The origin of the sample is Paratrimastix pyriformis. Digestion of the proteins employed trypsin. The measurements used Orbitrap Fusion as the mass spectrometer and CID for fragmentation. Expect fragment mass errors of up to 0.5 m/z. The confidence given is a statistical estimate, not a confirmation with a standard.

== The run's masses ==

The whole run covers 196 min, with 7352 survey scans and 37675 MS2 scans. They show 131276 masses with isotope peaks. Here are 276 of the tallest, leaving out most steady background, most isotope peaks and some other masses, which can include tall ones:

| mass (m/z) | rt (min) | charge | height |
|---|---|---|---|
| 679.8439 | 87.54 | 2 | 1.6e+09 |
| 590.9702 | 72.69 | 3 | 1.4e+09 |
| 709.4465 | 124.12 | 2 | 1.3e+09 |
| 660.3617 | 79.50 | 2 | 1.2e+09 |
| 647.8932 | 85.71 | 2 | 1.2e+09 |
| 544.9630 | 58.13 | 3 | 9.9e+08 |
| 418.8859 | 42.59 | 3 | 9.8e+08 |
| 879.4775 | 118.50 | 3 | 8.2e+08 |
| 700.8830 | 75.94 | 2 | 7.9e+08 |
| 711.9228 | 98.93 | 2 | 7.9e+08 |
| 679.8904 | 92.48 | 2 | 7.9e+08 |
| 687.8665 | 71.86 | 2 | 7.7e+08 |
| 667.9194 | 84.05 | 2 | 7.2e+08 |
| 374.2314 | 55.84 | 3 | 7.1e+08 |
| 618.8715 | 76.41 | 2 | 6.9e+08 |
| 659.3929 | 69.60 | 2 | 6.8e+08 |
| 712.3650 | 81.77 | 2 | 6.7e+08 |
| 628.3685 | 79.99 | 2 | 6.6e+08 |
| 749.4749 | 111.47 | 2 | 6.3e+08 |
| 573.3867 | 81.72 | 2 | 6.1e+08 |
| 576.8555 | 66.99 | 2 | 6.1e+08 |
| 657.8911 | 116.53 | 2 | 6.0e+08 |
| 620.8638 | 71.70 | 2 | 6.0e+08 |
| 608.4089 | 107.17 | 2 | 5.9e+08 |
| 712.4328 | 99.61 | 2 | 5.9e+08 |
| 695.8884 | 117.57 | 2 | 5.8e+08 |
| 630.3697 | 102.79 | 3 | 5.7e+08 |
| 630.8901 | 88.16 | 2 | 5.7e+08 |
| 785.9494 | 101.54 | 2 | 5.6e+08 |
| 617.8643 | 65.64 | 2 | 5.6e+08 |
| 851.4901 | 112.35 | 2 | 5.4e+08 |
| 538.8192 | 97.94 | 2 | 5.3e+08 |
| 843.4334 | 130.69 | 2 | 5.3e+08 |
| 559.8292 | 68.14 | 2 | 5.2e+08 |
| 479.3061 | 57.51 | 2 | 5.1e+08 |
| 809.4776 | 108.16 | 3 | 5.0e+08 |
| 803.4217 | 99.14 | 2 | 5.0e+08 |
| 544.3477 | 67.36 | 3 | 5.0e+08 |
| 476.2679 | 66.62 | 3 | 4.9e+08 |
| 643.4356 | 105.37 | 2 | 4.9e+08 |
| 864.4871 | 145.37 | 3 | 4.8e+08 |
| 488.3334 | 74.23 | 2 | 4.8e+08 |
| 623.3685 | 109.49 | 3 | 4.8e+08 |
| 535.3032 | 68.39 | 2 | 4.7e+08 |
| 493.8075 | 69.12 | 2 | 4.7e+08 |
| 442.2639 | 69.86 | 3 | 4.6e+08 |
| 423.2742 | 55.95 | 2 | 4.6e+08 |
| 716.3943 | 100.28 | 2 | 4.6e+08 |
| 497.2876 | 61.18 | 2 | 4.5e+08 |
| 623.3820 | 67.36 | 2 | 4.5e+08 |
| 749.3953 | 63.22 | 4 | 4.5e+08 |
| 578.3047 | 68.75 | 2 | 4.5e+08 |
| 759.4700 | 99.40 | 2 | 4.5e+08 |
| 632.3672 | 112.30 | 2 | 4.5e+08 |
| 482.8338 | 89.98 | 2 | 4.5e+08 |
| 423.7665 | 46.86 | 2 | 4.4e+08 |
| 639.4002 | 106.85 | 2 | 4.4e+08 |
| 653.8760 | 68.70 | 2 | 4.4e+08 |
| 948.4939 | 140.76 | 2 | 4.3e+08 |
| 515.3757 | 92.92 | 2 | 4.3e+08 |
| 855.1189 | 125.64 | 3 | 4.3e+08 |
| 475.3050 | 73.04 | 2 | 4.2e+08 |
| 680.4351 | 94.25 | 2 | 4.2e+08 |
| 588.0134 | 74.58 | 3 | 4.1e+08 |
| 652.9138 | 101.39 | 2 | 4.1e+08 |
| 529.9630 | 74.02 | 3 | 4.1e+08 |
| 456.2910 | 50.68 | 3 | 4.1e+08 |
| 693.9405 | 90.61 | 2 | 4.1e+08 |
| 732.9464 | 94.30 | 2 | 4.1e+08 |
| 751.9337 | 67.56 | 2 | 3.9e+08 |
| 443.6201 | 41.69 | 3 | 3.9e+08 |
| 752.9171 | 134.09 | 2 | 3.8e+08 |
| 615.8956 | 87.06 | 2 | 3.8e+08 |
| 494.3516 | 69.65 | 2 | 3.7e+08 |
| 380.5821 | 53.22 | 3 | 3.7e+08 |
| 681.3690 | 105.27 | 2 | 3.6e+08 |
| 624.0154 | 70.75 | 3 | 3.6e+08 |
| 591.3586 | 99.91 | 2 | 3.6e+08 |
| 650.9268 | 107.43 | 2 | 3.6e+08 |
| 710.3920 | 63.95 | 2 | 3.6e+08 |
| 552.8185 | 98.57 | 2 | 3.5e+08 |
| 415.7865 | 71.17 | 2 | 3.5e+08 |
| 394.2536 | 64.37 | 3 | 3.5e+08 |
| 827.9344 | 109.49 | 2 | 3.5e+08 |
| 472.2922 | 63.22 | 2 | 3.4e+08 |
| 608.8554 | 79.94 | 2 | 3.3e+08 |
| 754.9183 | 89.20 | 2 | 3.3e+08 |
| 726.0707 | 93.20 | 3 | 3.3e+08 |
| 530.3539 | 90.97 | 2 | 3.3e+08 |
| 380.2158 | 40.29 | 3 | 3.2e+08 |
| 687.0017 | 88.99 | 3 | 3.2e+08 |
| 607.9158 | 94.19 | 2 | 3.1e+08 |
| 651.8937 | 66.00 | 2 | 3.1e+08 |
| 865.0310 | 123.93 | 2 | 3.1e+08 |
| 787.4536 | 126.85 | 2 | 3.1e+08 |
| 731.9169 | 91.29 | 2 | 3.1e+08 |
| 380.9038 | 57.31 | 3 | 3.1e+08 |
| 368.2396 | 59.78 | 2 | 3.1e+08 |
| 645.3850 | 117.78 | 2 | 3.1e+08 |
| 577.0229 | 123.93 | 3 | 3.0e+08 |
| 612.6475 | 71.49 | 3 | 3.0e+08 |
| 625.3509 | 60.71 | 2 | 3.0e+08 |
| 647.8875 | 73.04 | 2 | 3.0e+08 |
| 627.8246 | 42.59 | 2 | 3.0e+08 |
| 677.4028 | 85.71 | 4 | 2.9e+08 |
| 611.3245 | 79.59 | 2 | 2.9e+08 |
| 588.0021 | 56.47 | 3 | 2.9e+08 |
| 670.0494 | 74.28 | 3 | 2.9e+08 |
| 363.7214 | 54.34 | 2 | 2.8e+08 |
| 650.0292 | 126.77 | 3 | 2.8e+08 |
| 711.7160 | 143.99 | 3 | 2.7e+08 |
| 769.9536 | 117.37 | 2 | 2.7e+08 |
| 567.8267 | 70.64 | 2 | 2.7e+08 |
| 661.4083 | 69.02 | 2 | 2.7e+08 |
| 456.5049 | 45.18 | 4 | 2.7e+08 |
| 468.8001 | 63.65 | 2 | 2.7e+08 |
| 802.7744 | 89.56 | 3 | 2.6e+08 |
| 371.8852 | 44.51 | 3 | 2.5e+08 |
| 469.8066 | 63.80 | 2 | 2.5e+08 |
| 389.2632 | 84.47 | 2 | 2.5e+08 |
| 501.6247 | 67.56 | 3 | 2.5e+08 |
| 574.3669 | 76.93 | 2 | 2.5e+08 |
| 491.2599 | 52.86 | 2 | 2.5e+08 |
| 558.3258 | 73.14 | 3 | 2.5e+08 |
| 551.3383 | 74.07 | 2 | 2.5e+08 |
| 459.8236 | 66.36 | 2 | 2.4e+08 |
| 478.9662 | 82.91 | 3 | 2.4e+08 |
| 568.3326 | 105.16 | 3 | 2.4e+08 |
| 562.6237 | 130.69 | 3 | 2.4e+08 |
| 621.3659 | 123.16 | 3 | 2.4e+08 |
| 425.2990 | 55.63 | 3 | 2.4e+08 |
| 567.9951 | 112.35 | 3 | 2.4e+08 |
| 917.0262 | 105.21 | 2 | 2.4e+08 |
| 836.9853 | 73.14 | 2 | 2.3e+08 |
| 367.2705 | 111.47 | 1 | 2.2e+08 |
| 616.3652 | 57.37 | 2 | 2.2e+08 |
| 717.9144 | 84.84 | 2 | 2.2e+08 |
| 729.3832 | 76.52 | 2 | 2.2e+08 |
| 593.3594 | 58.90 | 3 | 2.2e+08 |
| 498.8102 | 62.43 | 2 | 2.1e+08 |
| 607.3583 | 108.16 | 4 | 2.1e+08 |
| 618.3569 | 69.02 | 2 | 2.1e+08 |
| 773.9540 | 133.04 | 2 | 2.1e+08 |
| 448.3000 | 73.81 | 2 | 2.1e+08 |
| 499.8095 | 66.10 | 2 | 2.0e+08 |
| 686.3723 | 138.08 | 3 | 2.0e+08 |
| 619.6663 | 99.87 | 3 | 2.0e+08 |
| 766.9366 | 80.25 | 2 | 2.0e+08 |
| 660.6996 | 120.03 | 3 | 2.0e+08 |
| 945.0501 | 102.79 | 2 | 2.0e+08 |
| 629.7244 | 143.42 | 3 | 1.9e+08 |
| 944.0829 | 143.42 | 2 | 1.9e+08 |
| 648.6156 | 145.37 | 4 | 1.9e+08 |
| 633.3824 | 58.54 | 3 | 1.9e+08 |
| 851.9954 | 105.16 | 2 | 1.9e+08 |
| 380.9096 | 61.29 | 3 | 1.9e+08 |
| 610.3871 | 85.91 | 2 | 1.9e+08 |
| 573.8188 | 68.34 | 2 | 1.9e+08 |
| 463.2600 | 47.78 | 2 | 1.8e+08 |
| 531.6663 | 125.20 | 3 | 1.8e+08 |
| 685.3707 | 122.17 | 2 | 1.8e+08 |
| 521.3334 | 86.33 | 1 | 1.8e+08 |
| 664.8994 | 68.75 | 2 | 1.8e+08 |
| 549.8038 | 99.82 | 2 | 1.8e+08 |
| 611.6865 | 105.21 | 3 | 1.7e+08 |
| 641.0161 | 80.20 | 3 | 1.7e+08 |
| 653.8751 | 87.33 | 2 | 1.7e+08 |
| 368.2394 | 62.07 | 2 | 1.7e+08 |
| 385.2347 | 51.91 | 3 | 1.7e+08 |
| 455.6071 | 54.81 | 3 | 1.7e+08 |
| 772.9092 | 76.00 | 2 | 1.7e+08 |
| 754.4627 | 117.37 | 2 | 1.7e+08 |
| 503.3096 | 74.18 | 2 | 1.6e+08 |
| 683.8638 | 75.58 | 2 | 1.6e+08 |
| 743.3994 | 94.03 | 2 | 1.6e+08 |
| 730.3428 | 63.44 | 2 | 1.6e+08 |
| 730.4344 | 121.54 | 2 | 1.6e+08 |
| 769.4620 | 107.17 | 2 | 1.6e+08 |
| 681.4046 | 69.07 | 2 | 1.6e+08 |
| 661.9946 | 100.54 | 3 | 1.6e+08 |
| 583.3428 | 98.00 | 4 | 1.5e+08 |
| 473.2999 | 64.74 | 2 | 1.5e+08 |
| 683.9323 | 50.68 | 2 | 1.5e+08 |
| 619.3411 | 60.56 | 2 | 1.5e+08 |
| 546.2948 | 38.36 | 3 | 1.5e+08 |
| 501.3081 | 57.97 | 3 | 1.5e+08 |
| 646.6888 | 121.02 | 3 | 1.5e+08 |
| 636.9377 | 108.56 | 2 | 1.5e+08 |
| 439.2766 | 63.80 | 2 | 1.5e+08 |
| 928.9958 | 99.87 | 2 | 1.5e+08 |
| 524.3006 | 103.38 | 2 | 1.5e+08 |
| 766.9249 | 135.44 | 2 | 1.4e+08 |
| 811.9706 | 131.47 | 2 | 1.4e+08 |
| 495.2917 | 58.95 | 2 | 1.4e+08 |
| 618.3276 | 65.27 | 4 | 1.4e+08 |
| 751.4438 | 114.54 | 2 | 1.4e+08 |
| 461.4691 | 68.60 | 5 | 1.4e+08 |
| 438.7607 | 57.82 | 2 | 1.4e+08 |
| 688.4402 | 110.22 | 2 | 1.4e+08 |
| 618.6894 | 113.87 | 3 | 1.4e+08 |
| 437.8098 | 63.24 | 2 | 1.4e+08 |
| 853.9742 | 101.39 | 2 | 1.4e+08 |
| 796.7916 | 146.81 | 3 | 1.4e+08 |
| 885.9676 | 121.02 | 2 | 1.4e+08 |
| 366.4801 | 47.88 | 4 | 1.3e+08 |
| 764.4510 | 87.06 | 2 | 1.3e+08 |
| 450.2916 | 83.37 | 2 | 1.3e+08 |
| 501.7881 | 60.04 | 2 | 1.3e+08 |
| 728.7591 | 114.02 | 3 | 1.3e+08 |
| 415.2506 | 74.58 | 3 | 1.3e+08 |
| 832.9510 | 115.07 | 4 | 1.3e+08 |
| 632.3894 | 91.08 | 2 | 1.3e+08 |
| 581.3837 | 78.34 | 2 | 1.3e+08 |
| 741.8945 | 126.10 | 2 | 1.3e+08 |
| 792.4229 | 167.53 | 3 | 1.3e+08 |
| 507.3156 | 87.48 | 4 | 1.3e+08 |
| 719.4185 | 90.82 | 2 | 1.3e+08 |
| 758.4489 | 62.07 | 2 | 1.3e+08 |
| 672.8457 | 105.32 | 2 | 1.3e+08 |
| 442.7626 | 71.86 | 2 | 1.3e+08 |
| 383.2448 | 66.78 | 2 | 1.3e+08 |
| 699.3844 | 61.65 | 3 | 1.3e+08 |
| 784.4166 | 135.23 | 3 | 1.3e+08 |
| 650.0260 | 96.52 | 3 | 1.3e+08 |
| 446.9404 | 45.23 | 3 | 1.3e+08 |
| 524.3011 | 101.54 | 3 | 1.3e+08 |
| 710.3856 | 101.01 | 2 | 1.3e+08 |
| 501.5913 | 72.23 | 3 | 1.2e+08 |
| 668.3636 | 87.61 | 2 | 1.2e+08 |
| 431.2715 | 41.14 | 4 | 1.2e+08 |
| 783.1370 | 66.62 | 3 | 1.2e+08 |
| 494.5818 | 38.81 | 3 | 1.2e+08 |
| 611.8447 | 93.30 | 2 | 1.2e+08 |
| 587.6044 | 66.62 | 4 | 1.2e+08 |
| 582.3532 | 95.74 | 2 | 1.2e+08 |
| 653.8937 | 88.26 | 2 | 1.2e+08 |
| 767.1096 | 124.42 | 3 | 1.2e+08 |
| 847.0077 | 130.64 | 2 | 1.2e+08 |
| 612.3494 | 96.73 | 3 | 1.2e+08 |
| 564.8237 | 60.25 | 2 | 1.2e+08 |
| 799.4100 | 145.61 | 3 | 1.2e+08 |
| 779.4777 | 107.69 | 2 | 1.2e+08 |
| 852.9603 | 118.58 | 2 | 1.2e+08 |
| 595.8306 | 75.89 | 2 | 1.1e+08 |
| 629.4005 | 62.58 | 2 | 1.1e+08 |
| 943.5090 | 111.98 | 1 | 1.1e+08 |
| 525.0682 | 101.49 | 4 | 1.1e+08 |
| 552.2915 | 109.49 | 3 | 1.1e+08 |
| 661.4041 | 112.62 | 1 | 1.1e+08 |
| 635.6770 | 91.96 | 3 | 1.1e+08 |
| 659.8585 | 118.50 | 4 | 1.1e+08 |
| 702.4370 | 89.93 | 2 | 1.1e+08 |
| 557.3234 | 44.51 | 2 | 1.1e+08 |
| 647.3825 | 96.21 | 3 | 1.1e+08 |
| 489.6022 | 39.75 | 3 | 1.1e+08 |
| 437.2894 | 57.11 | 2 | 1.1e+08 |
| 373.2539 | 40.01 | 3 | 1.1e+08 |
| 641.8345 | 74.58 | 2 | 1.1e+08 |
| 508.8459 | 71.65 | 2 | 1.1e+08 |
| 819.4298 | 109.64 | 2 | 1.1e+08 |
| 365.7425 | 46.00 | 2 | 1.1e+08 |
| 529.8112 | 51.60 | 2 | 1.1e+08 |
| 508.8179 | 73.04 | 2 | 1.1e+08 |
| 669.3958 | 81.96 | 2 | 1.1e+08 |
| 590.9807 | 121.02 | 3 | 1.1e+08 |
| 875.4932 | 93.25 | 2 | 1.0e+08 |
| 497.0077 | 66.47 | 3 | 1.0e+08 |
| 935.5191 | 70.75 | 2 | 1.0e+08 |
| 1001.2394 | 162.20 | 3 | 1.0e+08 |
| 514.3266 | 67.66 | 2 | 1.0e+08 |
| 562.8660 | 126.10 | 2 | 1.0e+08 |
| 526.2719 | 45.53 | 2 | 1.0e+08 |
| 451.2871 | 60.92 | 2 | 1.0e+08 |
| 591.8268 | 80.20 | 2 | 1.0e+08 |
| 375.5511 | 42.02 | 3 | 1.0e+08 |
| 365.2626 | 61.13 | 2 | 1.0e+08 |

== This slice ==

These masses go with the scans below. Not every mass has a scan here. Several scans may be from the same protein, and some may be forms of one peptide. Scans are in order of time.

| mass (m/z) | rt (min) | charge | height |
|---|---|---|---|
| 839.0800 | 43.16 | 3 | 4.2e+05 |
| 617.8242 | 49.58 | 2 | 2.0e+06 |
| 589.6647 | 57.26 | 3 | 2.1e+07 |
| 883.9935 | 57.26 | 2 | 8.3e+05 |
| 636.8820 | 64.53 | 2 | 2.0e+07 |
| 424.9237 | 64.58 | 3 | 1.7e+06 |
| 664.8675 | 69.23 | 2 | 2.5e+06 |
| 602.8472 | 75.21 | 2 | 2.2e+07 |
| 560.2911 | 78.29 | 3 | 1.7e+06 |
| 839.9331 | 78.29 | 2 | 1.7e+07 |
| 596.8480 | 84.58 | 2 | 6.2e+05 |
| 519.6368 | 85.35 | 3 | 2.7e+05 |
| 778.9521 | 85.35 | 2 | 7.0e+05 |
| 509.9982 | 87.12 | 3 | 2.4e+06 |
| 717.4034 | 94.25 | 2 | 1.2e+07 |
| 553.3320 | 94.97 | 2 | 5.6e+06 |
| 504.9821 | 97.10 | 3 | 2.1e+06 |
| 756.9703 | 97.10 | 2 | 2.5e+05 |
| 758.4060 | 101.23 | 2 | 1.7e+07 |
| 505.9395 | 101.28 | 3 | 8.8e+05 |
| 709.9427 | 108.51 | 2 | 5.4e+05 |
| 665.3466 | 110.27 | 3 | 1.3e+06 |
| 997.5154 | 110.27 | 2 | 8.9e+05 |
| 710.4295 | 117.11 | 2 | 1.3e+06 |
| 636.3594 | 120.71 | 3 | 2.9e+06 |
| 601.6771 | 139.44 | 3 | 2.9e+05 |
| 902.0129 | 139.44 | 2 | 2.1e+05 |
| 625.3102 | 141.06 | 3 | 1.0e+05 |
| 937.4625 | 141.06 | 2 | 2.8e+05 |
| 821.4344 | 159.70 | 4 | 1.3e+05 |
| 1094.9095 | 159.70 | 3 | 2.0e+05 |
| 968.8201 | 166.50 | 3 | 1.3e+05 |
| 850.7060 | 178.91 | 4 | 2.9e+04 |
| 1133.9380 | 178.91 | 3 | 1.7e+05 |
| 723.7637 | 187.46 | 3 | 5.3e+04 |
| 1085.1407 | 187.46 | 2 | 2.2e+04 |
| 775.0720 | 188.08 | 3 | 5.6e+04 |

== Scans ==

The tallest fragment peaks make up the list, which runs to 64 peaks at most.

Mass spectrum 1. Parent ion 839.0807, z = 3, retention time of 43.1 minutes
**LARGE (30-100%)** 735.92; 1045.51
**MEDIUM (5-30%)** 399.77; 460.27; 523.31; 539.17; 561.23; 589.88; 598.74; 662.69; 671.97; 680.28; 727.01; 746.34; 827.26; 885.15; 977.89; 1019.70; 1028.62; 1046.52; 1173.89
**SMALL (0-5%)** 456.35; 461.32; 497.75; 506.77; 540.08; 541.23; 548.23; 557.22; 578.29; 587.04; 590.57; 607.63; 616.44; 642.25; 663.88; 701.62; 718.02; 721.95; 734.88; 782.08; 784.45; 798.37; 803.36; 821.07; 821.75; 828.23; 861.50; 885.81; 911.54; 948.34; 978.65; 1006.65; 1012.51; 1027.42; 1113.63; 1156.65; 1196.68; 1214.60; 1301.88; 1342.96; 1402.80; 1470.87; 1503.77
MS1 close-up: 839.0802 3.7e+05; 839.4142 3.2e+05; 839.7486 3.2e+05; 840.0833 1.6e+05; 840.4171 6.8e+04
Identified fragments:
460.27	y4
561.23	y5
746.34	y7
861.50	y8
1045.51	y10
1402.80	y13
1503.77	y14
541.23	b3
798.37	b5
399.77	b5(2+)
911.54	b6
456.35	b6(2+)
1012.51	b7
506.77	b7(2+)
1113.63	b8
1214.60	b9
671.97	b10(2+)
1470.87	b11
735.92	b11(2+)
784.45	b12(2+)
977.89	b16(2+)
1028.62	b17(2+)
1196.68	b9-H2O
727.01	b11-H2O(2+)
1019.70	b17-H2O(2+)
461.32	y4 iso1
1046.52	y10 iso1
Proposed sequence: (+229.16)-SSHQELTTTQQPSDGQTPTSR
Probability correct: 99%
From: Polypyrimidine tract-binding protein 3 (PAPYR_406, A0ABQ8UZY9)

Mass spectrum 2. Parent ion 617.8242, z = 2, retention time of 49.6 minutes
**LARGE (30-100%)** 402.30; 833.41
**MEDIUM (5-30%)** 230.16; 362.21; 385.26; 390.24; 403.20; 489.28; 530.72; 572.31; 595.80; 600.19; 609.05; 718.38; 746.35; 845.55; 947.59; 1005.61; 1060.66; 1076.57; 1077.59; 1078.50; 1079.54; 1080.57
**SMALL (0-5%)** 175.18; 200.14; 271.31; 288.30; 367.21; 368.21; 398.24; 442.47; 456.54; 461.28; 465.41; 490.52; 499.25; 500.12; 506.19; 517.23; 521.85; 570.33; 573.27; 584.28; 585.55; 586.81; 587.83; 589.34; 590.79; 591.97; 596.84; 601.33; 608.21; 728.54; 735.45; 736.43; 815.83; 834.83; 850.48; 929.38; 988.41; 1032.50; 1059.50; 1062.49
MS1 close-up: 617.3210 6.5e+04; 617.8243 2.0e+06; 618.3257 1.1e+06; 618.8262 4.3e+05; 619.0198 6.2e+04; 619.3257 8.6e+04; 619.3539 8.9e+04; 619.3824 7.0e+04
Identified fragments:
175.18	y1
402.30	y3
517.23	y4
746.35	y6
845.55	y7
390.24	b1
489.28	b2
718.38	b4
833.41	b5
947.59	b6
1060.66	b7
385.26	y3-NH3
728.54	y6-H2O
362.21	a1
461.28	a2
589.34	a3
1032.50	a7
609.05	p-H2O(2+)
403.20	y3 iso1
Proposed sequence: (+229.16)-C(+57.02)VQTDNLR
Probability correct: 99%
From: DUF541 domain-containing protein (PAPYR_2589, A0ABQ8UTR7)

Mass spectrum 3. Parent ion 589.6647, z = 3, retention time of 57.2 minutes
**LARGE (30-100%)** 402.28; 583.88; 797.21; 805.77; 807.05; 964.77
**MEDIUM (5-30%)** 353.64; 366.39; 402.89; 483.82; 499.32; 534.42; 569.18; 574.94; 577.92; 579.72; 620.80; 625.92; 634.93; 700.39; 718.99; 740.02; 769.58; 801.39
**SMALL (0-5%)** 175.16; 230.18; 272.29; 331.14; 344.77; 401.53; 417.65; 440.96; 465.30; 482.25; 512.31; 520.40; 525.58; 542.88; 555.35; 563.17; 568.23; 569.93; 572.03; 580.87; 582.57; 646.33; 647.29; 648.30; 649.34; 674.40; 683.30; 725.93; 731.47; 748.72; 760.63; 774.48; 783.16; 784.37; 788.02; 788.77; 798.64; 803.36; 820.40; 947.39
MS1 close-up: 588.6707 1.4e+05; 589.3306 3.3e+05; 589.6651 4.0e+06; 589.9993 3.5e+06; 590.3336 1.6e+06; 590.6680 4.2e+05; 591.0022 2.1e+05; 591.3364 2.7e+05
Identified fragments:
175.16	y1
402.28	y3
499.32	y4
700.39	y6
801.39	y7
718.99	y10(2+)
331.14	b1
344.77	b2(2+)
483.82	b4(2+)
534.42	b5(2+)
634.93	b7(2+)
740.02	b9(2+)
797.21	b10(2+)
482.25	y4-NH3
625.92	b7-H2O(2+)
583.88	p-H2O(3+)
Proposed sequence: (+229.16)-TK(+229.16)DYTNSPLNR
Probability correct: 98%
From: Polypyrimidine tract-binding protein 3 (PAPYR_406, A0ABQ8UZY9)

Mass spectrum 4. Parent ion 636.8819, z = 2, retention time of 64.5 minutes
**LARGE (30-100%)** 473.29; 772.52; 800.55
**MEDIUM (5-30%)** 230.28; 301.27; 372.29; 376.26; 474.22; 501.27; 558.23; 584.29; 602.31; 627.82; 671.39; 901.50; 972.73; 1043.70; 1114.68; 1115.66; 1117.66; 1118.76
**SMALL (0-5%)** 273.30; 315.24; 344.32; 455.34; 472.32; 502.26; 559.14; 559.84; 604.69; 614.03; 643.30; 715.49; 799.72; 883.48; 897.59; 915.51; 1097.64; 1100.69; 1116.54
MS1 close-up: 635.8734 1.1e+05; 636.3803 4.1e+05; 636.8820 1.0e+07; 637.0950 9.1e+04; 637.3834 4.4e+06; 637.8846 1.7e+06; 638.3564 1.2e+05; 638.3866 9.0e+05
Identified fragments:
376.26	y1
602.31	y3
715.49	y4
772.52	y5
901.50	y6
972.73	y7
301.27	b1
372.29	b2
501.27	b3
558.23	b4
671.39	b5
800.55	b6
455.34	y2-H2O
584.29	y3-H2O
883.48	y6-H2O
273.30	a1
344.32	a2
643.30	a5
473.29	y2 or a3
627.82	p-H2O(2+)
502.26	b3 iso1
559.14	b4 iso1
Proposed sequence: (+229.16)-AAEGLEPK(+229.16)
Probability correct: 99%
From: Equilibrative Nucleoside Transporter (PAPYR_2860, A0ABQ8UUF7)

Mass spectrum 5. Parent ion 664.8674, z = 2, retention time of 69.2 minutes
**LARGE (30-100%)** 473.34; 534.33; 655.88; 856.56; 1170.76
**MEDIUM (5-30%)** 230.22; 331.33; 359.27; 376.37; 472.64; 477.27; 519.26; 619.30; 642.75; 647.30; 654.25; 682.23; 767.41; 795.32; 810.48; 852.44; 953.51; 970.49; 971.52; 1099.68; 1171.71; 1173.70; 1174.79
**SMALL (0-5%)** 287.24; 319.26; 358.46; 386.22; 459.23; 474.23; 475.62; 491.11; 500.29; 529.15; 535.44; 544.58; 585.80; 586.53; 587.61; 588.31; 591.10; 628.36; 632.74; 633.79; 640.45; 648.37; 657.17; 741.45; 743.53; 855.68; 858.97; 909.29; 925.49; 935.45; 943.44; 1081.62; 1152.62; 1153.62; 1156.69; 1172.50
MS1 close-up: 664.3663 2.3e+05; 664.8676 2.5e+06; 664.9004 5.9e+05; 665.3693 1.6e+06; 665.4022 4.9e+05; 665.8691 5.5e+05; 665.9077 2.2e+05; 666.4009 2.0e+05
Identified fragments:
376.37	y1
477.27	y2
534.33	y3
647.30	y4
810.48	y5
970.49	y6
359.27	b1
519.26	b2
682.23	b3
795.32	b4
852.44	b5
953.51	b6
331.33	a1
491.11	a2
654.25	a3
767.41	a4
925.49	a6
655.88	p-H2O(2+)
535.44	y3 iso1
648.37	y4 iso1
971.52	y6 iso1
Proposed sequence: (+229.16)-EC(+57.02)YLGTK(+229.16)
Probability correct: 99%
From: EGF-like domain-containing protein (PAPYR_5067, A0ABQ8UM10)

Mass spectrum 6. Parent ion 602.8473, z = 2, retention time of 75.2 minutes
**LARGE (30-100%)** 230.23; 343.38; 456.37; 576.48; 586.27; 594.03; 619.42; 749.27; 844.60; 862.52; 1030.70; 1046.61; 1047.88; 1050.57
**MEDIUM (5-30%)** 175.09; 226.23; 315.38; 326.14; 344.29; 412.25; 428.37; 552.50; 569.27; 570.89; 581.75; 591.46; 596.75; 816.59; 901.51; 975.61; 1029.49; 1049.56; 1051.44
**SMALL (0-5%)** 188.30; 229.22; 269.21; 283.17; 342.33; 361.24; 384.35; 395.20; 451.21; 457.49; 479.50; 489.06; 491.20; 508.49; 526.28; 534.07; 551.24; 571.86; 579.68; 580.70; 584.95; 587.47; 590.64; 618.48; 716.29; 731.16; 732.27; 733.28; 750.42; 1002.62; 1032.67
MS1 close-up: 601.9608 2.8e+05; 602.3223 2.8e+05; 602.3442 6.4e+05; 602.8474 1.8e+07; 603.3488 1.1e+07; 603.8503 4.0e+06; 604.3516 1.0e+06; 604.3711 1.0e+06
Identified fragments:
175.09	y1
361.24	y3
586.27	y5
749.27	y6
862.52	y7
343.38	b1
456.37	b2
619.42	b3
716.29	b4
844.60	b5
901.51	b6
1030.70	b7
569.27	y5-NH3
732.27	y6-NH3
315.38	a1
428.37	a2
591.46	a3
816.59	a5
1002.62	a7
594.03	p-H2O(2+)
457.49	b2 iso1
750.42	y6 iso1
Proposed sequence: (+229.16)-LLYPQGER
Probability correct: 99%
From: EGF-like domain-containing protein (PAPYR_5067, A0ABQ8UM10)

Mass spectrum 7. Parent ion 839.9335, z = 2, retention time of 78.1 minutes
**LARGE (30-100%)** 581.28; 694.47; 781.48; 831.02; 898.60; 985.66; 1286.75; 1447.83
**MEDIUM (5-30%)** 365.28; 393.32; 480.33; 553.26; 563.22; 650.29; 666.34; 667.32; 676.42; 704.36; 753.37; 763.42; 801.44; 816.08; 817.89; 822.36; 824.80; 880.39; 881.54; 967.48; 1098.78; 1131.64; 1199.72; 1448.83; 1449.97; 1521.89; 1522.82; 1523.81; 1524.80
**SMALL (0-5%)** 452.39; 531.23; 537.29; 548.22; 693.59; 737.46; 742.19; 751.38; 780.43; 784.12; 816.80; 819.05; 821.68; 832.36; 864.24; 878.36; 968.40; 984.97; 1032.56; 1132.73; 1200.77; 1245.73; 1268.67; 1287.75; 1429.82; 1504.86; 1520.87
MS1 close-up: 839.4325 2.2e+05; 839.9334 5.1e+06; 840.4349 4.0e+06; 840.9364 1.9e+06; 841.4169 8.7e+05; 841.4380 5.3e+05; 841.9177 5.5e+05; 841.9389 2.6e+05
Identified fragments:
548.22	y5
704.36	y7
801.44	y8
898.60	y9
985.66	y10
1098.78	y11
1199.72	y12
1286.75	y13
393.32	b1
480.33	b2
581.28	b3
694.47	b4
781.48	b5
1032.56	b8
1131.64	b9
1245.73	b10
1447.83	b12
1504.86	b13
531.23	y5-NH3
881.54	y9-NH3
967.48	y10-H2O
1268.67	y13-H2O
676.42	b4-H2O
763.42	b5-H2O
1429.82	b12-H2O
365.28	a1
452.39	a2
666.34	a4
831.02	p-H2O(2+)
968.40	y10-H2O iso1
1132.73	b9 iso1
1200.77	y12 iso1
1287.75	y13 iso1
1448.83	b12 iso1
Proposed sequence: (+229.16)-YSTISPPGVNSDGR
Probability correct: 99%
From: Polypyrimidine tract-binding protein 3 (PAPYR_406, A0ABQ8UZY9)

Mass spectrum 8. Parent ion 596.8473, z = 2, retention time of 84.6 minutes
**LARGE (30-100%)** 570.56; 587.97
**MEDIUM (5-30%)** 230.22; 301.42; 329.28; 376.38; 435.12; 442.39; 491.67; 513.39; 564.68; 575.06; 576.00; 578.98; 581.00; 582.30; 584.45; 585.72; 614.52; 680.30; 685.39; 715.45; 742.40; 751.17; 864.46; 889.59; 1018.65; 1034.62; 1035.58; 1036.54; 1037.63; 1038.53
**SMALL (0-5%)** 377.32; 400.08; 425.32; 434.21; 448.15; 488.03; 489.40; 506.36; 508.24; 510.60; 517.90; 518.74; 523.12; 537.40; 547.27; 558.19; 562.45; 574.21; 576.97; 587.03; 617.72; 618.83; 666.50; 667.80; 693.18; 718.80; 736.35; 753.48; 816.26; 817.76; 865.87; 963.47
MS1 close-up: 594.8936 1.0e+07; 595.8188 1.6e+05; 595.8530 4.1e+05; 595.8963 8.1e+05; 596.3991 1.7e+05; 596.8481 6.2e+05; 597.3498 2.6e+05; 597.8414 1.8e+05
Identified fragments:
508.24	y4
680.30	y6
751.17	y7
376.38	y7(2+)
864.46	y8
329.28	b1
442.39	b2
513.39	b3
614.52	b4
685.39	b5
742.40	b6
889.59	b7
1018.65	b8
434.21	y3-NH3
587.97	p-H2O(2+)
Proposed sequence: (+229.16)-VLATAGFER
Probability correct: 99%
From: TPR protein (PAPYR_2974, A0ABQ8UNH7)

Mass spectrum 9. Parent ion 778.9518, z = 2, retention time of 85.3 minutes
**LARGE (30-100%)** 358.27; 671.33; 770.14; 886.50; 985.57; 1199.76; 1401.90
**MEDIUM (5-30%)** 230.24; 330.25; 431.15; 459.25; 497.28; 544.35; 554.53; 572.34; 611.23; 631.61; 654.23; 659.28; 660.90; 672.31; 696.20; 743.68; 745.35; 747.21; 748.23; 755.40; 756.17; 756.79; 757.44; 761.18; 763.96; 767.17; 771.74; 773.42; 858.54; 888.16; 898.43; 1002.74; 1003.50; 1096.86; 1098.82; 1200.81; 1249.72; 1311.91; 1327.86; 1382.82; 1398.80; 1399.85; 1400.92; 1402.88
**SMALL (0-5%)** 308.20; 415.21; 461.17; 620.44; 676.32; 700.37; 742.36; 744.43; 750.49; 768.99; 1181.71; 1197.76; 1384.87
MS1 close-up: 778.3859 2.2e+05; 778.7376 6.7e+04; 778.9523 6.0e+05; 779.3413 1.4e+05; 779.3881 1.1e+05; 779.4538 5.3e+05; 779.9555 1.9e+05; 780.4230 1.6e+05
Identified fragments:
461.17	y4
671.33	y6
898.43	y8
985.57	y9
1199.76	y11
358.27	b1
459.25	b2
572.34	b3
659.28	b4
773.42	b5
886.50	b6
1197.76	b9
1382.82	b11
1181.71	y11-H2O
755.40	b5-H2O
330.25	a1
431.15	a2
544.35	a3
745.35	a5
858.54	a6
770.14	p-H2O(2+)
672.31	y6 iso1
1200.81	y11 iso1
Proposed sequence: (+229.16)-QTLSNIPLTNAR
Probability correct: 99%
From: RRM domain-containing protein (PAPYR_8140, A0ABQ8UGX7)

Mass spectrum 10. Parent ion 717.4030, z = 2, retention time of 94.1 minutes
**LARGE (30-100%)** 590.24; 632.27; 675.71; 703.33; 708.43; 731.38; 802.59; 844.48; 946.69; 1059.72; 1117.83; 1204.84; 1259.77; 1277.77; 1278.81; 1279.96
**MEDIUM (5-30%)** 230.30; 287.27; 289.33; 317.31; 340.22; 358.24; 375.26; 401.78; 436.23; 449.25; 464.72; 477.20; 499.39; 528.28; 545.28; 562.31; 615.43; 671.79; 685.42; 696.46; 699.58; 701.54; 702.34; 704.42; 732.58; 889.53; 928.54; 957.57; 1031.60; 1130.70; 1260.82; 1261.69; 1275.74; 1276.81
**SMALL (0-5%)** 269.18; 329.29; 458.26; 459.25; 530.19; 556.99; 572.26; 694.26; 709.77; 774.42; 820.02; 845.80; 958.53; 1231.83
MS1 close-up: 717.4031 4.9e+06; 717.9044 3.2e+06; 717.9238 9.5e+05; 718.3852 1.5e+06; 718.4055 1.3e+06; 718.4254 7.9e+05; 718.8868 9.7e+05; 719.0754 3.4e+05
Identified fragments:
375.26	y3
545.28	y5
632.27	y6
731.38	y7
844.48	y8
957.57	y9
1117.83	y10
317.31	b1
477.20	b2
590.24	b3
703.33	b4
802.59	b5
889.53	b6
946.69	b7
1059.72	b8
1130.70	b9
1259.77	b10
287.27	y2-NH3
358.24	y3-NH3
528.28	y5-NH3
615.43	y6-NH3
459.25	b2-H2O
572.26	b3-H2O
685.42	b4-H2O
928.54	b7-H2O
289.33	a1
449.25	a2
562.31	a3
774.42	a5
1031.60	a8
708.43	p-H2O(2+)
704.42	b4 iso1
732.58	y7 iso1
958.53	y9 iso1
1260.82	b10 iso1
Proposed sequence: (+229.16)-SC(+57.02)LIVSGLAER
Probability correct: 99%
From: Polypyrimidine tract-binding protein 3 (PAPYR_406, A0ABQ8UZY9)

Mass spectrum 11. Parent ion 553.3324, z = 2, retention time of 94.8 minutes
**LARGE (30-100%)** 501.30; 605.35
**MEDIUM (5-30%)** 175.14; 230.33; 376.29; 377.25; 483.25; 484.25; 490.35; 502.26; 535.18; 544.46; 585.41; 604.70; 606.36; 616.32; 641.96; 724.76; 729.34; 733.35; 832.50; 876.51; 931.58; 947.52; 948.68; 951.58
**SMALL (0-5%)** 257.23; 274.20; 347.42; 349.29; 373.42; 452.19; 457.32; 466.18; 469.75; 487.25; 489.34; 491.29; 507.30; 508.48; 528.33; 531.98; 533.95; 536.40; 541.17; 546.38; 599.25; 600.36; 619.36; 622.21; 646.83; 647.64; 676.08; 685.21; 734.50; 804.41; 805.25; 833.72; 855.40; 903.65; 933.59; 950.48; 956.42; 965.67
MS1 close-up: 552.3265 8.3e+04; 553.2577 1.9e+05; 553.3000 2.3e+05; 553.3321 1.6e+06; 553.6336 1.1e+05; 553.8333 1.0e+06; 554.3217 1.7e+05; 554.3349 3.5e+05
Identified fragments:
175.14	y1
274.20	y2
501.30	y4
616.32	y5
729.34	y6
377.25	b1
490.35	b2
605.35	b3
733.35	b4
832.50	b5
931.58	b6
257.23	y2-NH3
599.25	y5-NH3
349.29	a1
544.46	p-H2O(2+)
491.29	b2 iso1
502.26	y4 iso1
606.36	b3 iso1
734.50	b4 iso1
Proposed sequence: (+229.16)-FLDQVVR
Probability correct: 99%
From: Histone H4 (PAPYR_1215, A0ABQ8UHJ3)

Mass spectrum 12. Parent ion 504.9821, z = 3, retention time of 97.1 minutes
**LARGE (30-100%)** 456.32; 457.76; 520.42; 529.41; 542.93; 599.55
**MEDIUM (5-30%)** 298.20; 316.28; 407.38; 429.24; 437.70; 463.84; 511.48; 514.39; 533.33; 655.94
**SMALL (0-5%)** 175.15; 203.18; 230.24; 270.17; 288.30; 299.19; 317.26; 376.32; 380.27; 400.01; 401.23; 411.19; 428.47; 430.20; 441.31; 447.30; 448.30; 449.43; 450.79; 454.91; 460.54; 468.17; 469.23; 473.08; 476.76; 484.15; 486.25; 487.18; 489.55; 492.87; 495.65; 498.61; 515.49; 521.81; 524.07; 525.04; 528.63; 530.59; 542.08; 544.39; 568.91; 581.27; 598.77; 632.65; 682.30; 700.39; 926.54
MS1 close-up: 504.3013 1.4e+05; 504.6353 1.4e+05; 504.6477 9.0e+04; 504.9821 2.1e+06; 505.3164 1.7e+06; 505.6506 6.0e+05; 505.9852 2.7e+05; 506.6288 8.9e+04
Identified fragments:
456.32	y4
407.38	y5(2+)
457.76	y6(2+)
514.39	y7(2+)
542.93	y8(2+)
599.55	y9(2+)
655.94	y10(2+)
437.70	y10(3+)
316.28	b3
429.24	b4
486.25	b5
700.39	b7
529.41	b8(2+)
298.20	b3-H2O
468.17	b5-H2O
520.42	b8-H2O(2+)
430.20	b4 iso1
Proposed sequence: DSILGITK(+229.16)PAIR
Probability correct: 99%
From: Histone H4 (PAPYR_1215, A0ABQ8UHJ3)

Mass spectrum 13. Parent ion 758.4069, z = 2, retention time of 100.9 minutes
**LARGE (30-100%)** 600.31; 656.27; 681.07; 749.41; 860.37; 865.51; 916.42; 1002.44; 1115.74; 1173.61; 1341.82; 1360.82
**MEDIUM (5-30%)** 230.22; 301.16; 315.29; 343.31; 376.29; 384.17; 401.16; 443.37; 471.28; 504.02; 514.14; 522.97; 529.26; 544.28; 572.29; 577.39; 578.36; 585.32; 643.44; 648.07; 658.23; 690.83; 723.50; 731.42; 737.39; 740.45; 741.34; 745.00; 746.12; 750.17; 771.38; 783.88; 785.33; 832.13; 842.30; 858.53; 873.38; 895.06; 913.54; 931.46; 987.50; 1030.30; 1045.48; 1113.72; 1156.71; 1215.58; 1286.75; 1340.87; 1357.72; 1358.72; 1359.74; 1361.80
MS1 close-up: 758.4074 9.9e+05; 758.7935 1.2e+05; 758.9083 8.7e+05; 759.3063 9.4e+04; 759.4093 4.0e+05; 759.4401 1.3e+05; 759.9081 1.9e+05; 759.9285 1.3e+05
Identified fragments:
401.16	y3
585.32	y5
656.27	y6
785.33	y7
916.42	y8
1045.48	y9
1173.61	y10
343.31	b1
471.28	b2
600.31	b3
731.42	b4
860.37	b5
931.46	b6
1002.44	b7
1115.74	b8
1341.82	b10
578.36	y10-H2O(2+)
842.30	b5-H2O
315.29	a1
443.37	a2
572.29	a3
384.17	y3-NH3 or y7-H2O(2+)
749.41	p-H2O(2+)
Proposed sequence: (+229.16)-LQEMEAALPER
Probability correct: 99%
From: RRM domain-containing protein (PAPYR_8140, A0ABQ8UGX7)

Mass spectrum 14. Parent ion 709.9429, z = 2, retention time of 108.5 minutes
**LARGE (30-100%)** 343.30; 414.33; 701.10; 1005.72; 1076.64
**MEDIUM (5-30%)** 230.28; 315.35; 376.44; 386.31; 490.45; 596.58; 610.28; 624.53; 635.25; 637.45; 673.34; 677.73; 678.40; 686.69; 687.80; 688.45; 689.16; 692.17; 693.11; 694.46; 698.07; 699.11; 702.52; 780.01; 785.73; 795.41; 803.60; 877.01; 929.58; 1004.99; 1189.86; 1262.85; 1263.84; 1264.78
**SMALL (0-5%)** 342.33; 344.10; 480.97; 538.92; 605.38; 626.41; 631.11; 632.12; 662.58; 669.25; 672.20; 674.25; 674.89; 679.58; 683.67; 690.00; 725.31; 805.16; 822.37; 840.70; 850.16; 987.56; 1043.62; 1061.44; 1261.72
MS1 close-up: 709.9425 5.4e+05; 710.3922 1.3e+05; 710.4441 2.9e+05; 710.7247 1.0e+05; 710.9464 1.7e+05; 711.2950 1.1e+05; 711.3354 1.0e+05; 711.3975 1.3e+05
Identified fragments:
376.44	y1
490.45	y2
637.45	y3
694.46	y4
795.41	y5
1005.72	y7
1076.64	y8
538.92	y8(2+)
343.30	b1
414.33	b2
624.53	b4
929.58	b7
1043.62	b8
987.56	y7-H2O
315.35	a1
386.31	a2
701.10	p-H2O(2+)
Proposed sequence: (+229.16)-LAPLTGFNK(+229.16)
Probability correct: 99%
From: RRM domain-containing protein (PAPYR_8140, A0ABQ8UGX7)

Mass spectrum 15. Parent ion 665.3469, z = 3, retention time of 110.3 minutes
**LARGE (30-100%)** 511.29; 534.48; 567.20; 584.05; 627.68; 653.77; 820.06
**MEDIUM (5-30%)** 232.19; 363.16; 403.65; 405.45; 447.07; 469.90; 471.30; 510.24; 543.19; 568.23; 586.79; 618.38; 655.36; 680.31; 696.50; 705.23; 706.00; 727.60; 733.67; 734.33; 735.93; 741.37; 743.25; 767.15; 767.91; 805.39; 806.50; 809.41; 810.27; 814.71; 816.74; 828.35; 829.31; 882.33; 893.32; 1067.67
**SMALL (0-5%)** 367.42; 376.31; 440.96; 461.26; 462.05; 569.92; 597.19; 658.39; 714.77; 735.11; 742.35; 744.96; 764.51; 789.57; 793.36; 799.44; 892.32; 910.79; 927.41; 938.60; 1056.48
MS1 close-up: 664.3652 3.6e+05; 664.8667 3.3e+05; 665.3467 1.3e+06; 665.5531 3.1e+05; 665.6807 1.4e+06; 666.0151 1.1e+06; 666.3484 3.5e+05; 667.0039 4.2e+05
Identified fragments:
232.19	y2
363.16	y3
510.24	y4
567.20	y5
741.37	y7
828.35	y8
927.41	y9
1056.48	y10
471.30	b2
696.50	b4
809.41	b5
938.60	b6
469.90	b6(2+)
1067.67	b7
534.48	b7(2+)
584.05	b8(2+)
627.68	b9(2+)
816.74	b13(2+)
882.33	b14(2+)
618.38	b9-H2O(2+)
734.33	b12-H2O(2+) or b12-NH3(2+)
568.23	y5 iso1
742.35	y7 iso1
829.31	y8 iso1
Proposed sequence: (+229.16)-IQPQIEEVSSSGFMGR
Probability correct: 99%
From: DUF541 domain-containing protein (PAPYR_2589, A0ABQ8UTR7)

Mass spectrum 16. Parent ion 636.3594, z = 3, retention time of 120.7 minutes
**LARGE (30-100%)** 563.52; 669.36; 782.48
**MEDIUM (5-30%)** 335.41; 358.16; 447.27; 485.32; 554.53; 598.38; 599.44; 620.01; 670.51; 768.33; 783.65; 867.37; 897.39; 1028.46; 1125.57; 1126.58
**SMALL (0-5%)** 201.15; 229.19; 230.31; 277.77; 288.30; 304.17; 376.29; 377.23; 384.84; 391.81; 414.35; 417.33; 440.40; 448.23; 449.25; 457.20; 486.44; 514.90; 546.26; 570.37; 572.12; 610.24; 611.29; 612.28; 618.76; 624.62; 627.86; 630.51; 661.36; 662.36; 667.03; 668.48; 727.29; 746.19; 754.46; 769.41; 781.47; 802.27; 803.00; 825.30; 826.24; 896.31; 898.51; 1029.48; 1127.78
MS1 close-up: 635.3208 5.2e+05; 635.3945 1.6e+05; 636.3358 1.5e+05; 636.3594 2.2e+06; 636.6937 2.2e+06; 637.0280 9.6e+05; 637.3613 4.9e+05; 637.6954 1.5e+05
Identified fragments:
417.33	y3
768.33	y6
897.39	y7
449.25	y7(2+)
1028.46	y8
1125.57	y9
563.52	y9(2+)
485.32	b3
598.38	b4
782.48	b6
746.19	b12(2+)
867.37	b14(2+)
668.48	b11-H2O(2+)
620.01	b10(2+) or y10(2+)
669.36	y5 or b5
486.44	b3 iso1
599.44	b4 iso1
769.41	y6 iso1
783.65	b6 iso1
898.51	y7 iso1
1029.48	y8 iso1
1126.58	y9 iso1
Proposed sequence: (+229.16)-LAAIALPMEVDHIER
Probability correct: 98%
From: Clusterin-associated protein 1 (PAPYR_6152, A0ABQ8UN78)

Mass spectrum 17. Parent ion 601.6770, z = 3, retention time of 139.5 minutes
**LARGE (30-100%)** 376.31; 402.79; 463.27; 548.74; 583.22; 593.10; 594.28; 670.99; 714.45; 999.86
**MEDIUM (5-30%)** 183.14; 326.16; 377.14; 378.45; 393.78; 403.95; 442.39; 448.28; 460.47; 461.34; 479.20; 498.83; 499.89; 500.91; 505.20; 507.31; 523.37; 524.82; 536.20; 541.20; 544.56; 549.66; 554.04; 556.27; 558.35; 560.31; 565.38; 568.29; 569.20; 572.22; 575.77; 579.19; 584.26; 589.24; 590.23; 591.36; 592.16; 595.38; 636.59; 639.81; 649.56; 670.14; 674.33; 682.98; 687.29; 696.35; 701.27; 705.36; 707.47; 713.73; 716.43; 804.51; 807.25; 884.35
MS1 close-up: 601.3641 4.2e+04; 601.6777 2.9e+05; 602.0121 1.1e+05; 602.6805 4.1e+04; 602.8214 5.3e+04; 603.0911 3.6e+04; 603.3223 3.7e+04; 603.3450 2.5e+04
Identified fragments:
376.31	y1
463.27	y2
594.28	y3
707.47	y4
804.51	y5
402.79	y5(2+)
460.47	y6(2+)
565.38	y8(2+)
674.33	b4
548.74	b8(2+)
670.99	b10(2+)
714.45	b11(2+)
556.27	y8-H2O(2+)
705.36	b11-H2O(2+)
377.14	y1 iso1
595.38	y3 iso1
Proposed sequence: (+229.16)-MAELPLDPLMSK(+229.16)
Probability correct: 99%
From: RNA helicase (PAPYR_675, A0ABQ8UU70)

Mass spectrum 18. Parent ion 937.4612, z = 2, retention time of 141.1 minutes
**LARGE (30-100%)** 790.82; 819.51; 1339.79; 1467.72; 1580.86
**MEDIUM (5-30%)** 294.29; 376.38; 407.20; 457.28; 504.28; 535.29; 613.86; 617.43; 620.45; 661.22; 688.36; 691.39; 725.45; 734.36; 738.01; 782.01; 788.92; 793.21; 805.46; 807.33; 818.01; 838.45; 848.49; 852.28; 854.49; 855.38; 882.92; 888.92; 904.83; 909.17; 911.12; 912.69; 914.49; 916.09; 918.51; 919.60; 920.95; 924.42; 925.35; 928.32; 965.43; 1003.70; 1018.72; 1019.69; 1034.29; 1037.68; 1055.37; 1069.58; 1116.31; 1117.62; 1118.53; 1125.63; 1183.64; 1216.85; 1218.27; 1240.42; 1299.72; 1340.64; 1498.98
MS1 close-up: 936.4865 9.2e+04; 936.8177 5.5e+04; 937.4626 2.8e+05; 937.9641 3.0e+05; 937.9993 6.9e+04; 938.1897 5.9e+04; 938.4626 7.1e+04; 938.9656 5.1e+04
Identified fragments:
294.29	y2
407.20	y3
535.29	y4
1069.58	y8
1183.64	y9
457.28	b2
620.45	b3
691.39	b4
805.46	b5
965.43	b6
1125.63	b7
1339.79	b9
1467.72	b10
1580.86	b11
928.32	p-H2O(2+)
1340.64	b9 iso1
Proposed sequence: (+229.16)-NIYANC(+57.02)C(+57.02)TLQIQF
Probability correct: 99%
From: Polypyrimidine tract-binding protein 3 (PAPYR_406, A0ABQ8UZY9)

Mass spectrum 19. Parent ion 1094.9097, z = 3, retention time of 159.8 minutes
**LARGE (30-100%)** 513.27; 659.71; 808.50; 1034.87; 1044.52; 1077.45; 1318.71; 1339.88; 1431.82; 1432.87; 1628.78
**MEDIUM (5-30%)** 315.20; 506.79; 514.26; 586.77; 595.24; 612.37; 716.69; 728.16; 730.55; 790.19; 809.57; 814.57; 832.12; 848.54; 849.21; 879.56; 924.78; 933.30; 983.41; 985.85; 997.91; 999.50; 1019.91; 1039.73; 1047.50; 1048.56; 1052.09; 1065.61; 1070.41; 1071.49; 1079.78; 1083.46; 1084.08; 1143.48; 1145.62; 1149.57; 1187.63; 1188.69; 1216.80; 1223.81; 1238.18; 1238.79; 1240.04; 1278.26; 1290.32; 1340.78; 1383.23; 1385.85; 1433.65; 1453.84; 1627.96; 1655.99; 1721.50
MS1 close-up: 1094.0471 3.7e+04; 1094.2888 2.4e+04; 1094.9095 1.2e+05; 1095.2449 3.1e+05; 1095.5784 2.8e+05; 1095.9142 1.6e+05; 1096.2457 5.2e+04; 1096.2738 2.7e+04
Identified fragments:
315.20	y3
513.27	y5
612.37	y6
808.50	y8
879.56	y9
1047.50	y11
1655.99	y17
730.55	b4
1187.63	b9
1318.71	b10
1431.82	b11
1627.96	b13
1034.87	b17(2+)
1083.46	b18(2+)
1238.18	b22(2+)
1385.85	b25(2+)
999.50	b7-H2O
514.26	y5 iso1
809.57	y8 iso1
1432.87	b11 iso1
Proposed sequence: (+229.16)-EEEIAESAVMLPVPTNQPAPAAPVVPTPAQ
Probability correct: 90%
From: DUF541 domain-containing protein (PAPYR_2589, A0ABQ8UTR7)

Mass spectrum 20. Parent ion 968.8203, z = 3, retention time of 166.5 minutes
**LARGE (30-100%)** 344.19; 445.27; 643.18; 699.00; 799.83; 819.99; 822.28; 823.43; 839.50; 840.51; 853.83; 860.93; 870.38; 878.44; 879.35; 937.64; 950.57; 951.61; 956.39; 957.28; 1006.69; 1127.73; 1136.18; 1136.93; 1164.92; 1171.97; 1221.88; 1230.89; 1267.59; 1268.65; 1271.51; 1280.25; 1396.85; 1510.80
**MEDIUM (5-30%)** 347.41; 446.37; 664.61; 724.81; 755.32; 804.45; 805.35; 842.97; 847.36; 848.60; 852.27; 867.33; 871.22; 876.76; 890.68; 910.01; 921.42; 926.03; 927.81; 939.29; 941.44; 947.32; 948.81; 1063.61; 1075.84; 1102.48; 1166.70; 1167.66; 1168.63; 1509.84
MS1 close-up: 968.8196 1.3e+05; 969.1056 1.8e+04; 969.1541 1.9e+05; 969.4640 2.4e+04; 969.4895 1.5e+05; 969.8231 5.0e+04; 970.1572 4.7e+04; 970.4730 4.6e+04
Identified fragments:
347.41	y3
878.44	y8
1006.69	y9
1166.70	y10
1267.59	y11
344.19	b1
839.50	b6
1396.85	b11
1509.84	b12
755.32	b12(2+)
870.38	b14(2+)
1136.18	b18(2+)
1164.92	b19(2+)
860.93	b14-H2O(2+)
840.51	b6 iso1
1167.66	y10 iso1
Proposed sequence: (+229.16)-NVGPEISQNDLLQTC(+57.02)QPFGMVSQL
Probability correct: 99%
From: Polypyrimidine tract-binding protein 3 (PAPYR_406, A0ABQ8UZY9)

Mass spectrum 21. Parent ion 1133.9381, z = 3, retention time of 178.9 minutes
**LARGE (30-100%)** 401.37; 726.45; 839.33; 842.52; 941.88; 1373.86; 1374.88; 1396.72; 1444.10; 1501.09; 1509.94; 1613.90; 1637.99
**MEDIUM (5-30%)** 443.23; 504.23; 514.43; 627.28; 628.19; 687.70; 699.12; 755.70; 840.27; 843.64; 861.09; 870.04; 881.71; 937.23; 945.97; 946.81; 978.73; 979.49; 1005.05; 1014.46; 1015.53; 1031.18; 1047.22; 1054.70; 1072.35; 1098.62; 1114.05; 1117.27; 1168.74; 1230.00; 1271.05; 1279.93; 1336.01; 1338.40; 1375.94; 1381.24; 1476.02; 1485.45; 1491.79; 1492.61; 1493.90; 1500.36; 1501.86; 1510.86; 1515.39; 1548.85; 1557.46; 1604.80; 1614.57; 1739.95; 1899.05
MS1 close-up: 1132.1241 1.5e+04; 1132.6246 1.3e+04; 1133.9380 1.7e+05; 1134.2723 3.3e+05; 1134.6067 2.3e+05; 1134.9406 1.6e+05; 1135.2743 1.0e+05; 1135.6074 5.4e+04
Relative to scan 20, this peptide measures about 495.35 Da heavier. The peaks in common include scan 20's b6, b11, b12 and b14(2+). Moved by the same mass: scan 20's y3 to 842.52 (y7 here), y8 to 1373.86 (y12 here).
Identified fragments:
401.37	y3
514.43	y4
627.28	y5
755.70	y6
842.52	y7
941.88	y8
1373.86	y12
687.70	y12(2+)
945.97	y16(2+)
443.23	b2
726.45	b5
839.33	b6
1168.74	b9
1396.72	b11
699.12	b11(2+)
1509.94	b12
1637.99	b13
870.04	b14(2+)
1899.05	b15
1014.46	b16(2+)
1230.00	b20(2+)
1279.93	b21(2+)
1444.10	b24(2+)
1500.36	b25(2+)
937.23	y16-H2O(2+)
861.09	b14-H2O(2+)
1005.05	b16-H2O(2+)
1054.70	b8 or y9-H2O
840.27	b6 iso1
843.64	y7 iso1
1374.88	y12 iso1
1510.86	b12 iso1
Proposed sequence: (+229.16)-NVGPEISQNDLLQTC(+57.02)QPFGMVSQLILLR
Probability correct: 99%
From: Polypyrimidine tract-binding protein 3 (PAPYR_406, A0ABQ8UZY9)

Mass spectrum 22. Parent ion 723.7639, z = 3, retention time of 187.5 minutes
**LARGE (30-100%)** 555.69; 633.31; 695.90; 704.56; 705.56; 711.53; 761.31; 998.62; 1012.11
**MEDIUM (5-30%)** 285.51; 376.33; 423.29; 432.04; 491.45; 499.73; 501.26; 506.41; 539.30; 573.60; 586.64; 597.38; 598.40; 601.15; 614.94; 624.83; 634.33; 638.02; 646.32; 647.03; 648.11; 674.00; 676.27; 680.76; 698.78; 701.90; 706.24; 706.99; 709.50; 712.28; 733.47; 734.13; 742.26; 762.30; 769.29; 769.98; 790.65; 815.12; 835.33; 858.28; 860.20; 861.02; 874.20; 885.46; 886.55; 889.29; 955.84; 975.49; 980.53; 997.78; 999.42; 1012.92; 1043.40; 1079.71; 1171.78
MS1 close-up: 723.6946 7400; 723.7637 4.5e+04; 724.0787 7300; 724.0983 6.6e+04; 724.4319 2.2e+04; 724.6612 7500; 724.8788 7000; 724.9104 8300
Identified fragments:
423.29	y3
633.31	y5
704.56	y6
761.31	y7
975.49	y9
1171.78	y11
885.46	b7
998.62	b8
733.47	b13(2+)
769.29	b14(2+)
874.20	b16(2+)
955.84	b17(2+)
1012.11	b18(2+)
695.90	b12-H2O(2+)
634.33	y5 iso1
762.30	y7 iso1
Proposed sequence: (+229.16)-ATALIEGLPVTLGAPIYIQ
Probability correct: 99%
From: DUF541 domain-containing protein (PAPYR_2589, A0ABQ8UTR7)

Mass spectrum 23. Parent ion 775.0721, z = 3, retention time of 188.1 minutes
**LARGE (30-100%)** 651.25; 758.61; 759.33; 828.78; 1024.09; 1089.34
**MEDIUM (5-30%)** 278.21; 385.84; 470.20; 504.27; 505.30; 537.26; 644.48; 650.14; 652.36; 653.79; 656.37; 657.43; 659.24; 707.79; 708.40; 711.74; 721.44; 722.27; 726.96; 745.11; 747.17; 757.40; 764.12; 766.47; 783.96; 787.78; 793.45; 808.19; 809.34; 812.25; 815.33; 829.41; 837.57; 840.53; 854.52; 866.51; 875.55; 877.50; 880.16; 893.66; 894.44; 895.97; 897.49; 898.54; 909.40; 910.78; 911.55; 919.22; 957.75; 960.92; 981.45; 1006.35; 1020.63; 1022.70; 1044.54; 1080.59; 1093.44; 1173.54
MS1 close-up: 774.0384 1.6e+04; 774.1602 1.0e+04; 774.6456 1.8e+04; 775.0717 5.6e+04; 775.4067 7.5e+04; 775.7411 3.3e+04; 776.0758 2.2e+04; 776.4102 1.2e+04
Identified fragments:
278.21	y2
537.26	y4
650.14	y5
721.44	y6
808.19	y7
909.40	y8
1022.70	y9
656.37	b4
897.49	b6
1044.54	b7
651.25	b9(2+)
707.79	b10(2+)
758.61	b11(2+)
837.57	b13(2+)
894.44	b14(2+)
1089.34	b17(2+)
828.78	b13-H2O(2+)
722.27	y6 iso1
Proposed sequence: (+229.16)-NQALLQFQELTSAIQMMQ
Probability correct: 90%
From: Polypyrimidine tract-binding protein 3 (PAPYR_406, A0ABQ8UZY9)

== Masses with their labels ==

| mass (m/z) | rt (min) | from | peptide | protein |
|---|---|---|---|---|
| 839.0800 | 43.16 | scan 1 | (+229.16)-SSHQELTTTQQPSDGQTPTSR | Polypyrimidine tract-binding protein 3 (A0ABQ8UZY9) |
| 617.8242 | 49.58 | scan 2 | (+229.16)-C(+57.02)VQTDNLR | DUF541 domain-containing protein (A0ABQ8UTR7) |
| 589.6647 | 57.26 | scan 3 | (+229.16)-TK(+229.16)DYTNSPLNR | Polypyrimidine tract-binding protein 3 (A0ABQ8UZY9) |
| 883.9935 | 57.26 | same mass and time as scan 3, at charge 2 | (+229.16)-TK(+229.16)DYTNSPLNR | Polypyrimidine tract-binding protein 3 (A0ABQ8UZY9) |
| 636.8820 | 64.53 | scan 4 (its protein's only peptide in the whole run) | (+229.16)-AAEGLEPK(+229.16) | Equilibrative Nucleoside Transporter (A0ABQ8UUF7) (rests on one peptide) |
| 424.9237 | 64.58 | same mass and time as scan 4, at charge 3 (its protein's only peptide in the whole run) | (+229.16)-AAEGLEPK(+229.16) | Equilibrative Nucleoside Transporter (A0ABQ8UUF7) (rests on one peptide) |
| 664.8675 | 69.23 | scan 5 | (+229.16)-EC(+57.02)YLGTK(+229.16) | EGF-like domain-containing protein (A0ABQ8UM10) |
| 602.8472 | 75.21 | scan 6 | (+229.16)-LLYPQGER | EGF-like domain-containing protein (A0ABQ8UM10) |
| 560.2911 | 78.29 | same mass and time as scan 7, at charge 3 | (+229.16)-YSTISPPGVNSDGR | Polypyrimidine tract-binding protein 3 (A0ABQ8UZY9) |
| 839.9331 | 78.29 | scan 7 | (+229.16)-YSTISPPGVNSDGR | Polypyrimidine tract-binding protein 3 (A0ABQ8UZY9) |
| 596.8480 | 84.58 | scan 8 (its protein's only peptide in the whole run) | (+229.16)-VLATAGFER | TPR protein (A0ABQ8UNH7) (rests on one peptide) |
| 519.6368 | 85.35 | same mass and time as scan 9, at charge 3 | (+229.16)-QTLSNIPLTNAR | RRM domain-containing protein (A0ABQ8UGX7) |
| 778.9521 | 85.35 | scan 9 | (+229.16)-QTLSNIPLTNAR | RRM domain-containing protein (A0ABQ8UGX7) |
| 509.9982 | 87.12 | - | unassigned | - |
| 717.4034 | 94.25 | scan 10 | (+229.16)-SC(+57.02)LIVSGLAER | Polypyrimidine tract-binding protein 3 (A0ABQ8UZY9) |
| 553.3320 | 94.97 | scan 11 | (+229.16)-FLDQVVR | Histone H4 (A0ABQ8UHJ3) |
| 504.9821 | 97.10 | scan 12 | DSILGITK(+229.16)PAIR | Histone H4 (A0ABQ8UHJ3) |
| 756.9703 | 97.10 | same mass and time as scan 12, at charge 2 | DSILGITK(+229.16)PAIR | Histone H4 (A0ABQ8UHJ3) |
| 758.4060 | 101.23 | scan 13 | (+229.16)-LQEMEAALPER | RRM domain-containing protein (A0ABQ8UGX7) |
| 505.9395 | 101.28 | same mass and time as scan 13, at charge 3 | (+229.16)-LQEMEAALPER | RRM domain-containing protein (A0ABQ8UGX7) |
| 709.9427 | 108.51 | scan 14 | (+229.16)-LAPLTGFNK(+229.16) | RRM domain-containing protein (A0ABQ8UGX7) |
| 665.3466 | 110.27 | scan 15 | (+229.16)-IQPQIEEVSSSGFMGR | DUF541 domain-containing protein (A0ABQ8UTR7) |
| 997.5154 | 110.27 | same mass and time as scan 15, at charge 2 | (+229.16)-IQPQIEEVSSSGFMGR | DUF541 domain-containing protein (A0ABQ8UTR7) |
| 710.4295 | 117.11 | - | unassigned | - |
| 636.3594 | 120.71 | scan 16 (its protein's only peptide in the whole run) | (+229.16)-LAAIALPMEVDHIER | Clusterin-associated protein 1 (A0ABQ8UN78) (rests on one peptide) |
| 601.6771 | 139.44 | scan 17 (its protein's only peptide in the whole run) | (+229.16)-MAELPLDPLMSK(+229.16) | RNA helicase (A0ABQ8UU70) (rests on one peptide) |
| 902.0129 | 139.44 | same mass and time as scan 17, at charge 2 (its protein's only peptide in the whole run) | (+229.16)-MAELPLDPLMSK(+229.16) | RNA helicase (A0ABQ8UU70) (rests on one peptide) |
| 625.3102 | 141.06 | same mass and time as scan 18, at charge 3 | (+229.16)-NIYANC(+57.02)C(+57.02)TLQIQF | Polypyrimidine tract-binding protein 3 (A0ABQ8UZY9) |
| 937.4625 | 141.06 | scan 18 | (+229.16)-NIYANC(+57.02)C(+57.02)TLQIQF | Polypyrimidine tract-binding protein 3 (A0ABQ8UZY9) |
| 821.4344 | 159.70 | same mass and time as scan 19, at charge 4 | (+229.16)-EEEIAESAVMLPVPTNQPAPAAPVVPTPAQ | DUF541 domain-containing protein (A0ABQ8UTR7) |
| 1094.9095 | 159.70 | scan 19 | (+229.16)-EEEIAESAVMLPVPTNQPAPAAPVVPTPAQ | DUF541 domain-containing protein (A0ABQ8UTR7) |
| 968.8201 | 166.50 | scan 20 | (+229.16)-NVGPEISQNDLLQTC(+57.02)QPFGMVSQL | Polypyrimidine tract-binding protein 3 (A0ABQ8UZY9) |
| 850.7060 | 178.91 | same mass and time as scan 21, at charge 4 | (+229.16)-NVGPEISQNDLLQTC(+57.02)QPFGMVSQLILLR | Polypyrimidine tract-binding protein 3 (A0ABQ8UZY9) |
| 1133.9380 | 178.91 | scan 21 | (+229.16)-NVGPEISQNDLLQTC(+57.02)QPFGMVSQLILLR | Polypyrimidine tract-binding protein 3 (A0ABQ8UZY9) |
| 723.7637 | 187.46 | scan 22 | (+229.16)-ATALIEGLPVTLGAPIYIQ | DUF541 domain-containing protein (A0ABQ8UTR7) |
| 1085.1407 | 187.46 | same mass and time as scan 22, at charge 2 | (+229.16)-ATALIEGLPVTLGAPIYIQ | DUF541 domain-containing protein (A0ABQ8UTR7) |
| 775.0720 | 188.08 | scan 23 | (+229.16)-NQALLQFQELTSAIQMMQ | Polypyrimidine tract-binding protein 3 (A0ABQ8UZY9) |

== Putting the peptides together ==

- Scans 1, 3, 7, 10, 18, 20, 21 and 23: 8 peptides of Polypyrimidine tract-binding protein 3 (PAPYR_406, A0ABQ8UZY9). These scans cover residues 22-49, 52-69, 88-108, 176-188, 244-254 and 317-341 of its 436 residues.
- Scans 2, 15, 19 and 22: 4 peptides of DUF541 domain-containing protein (PAPYR_2589, A0ABQ8UTR7). These scans cover residues 73-96, 166-184 and 253-282 of its 282 residues.
- Scans 5 and 6: 2 peptides of EGF-like domain-containing protein (PAPYR_5067, A0ABQ8UM10). These scans cover residues 247-254 and 360-366 of its 463 residues.
- Scans 9, 13 and 14: 3 peptides of RRM domain-containing protein (PAPYR_8140, A0ABQ8UGX7). These scans cover residues 50-58, 432-442 and 1276-1287 of its 1544 residues.
- Scans 11 and 12: 2 peptides of Histone H4 (PAPYR_1215, A0ABQ8UHJ3). These scans cover residues 25-36 and 62-68 of its 103 residues.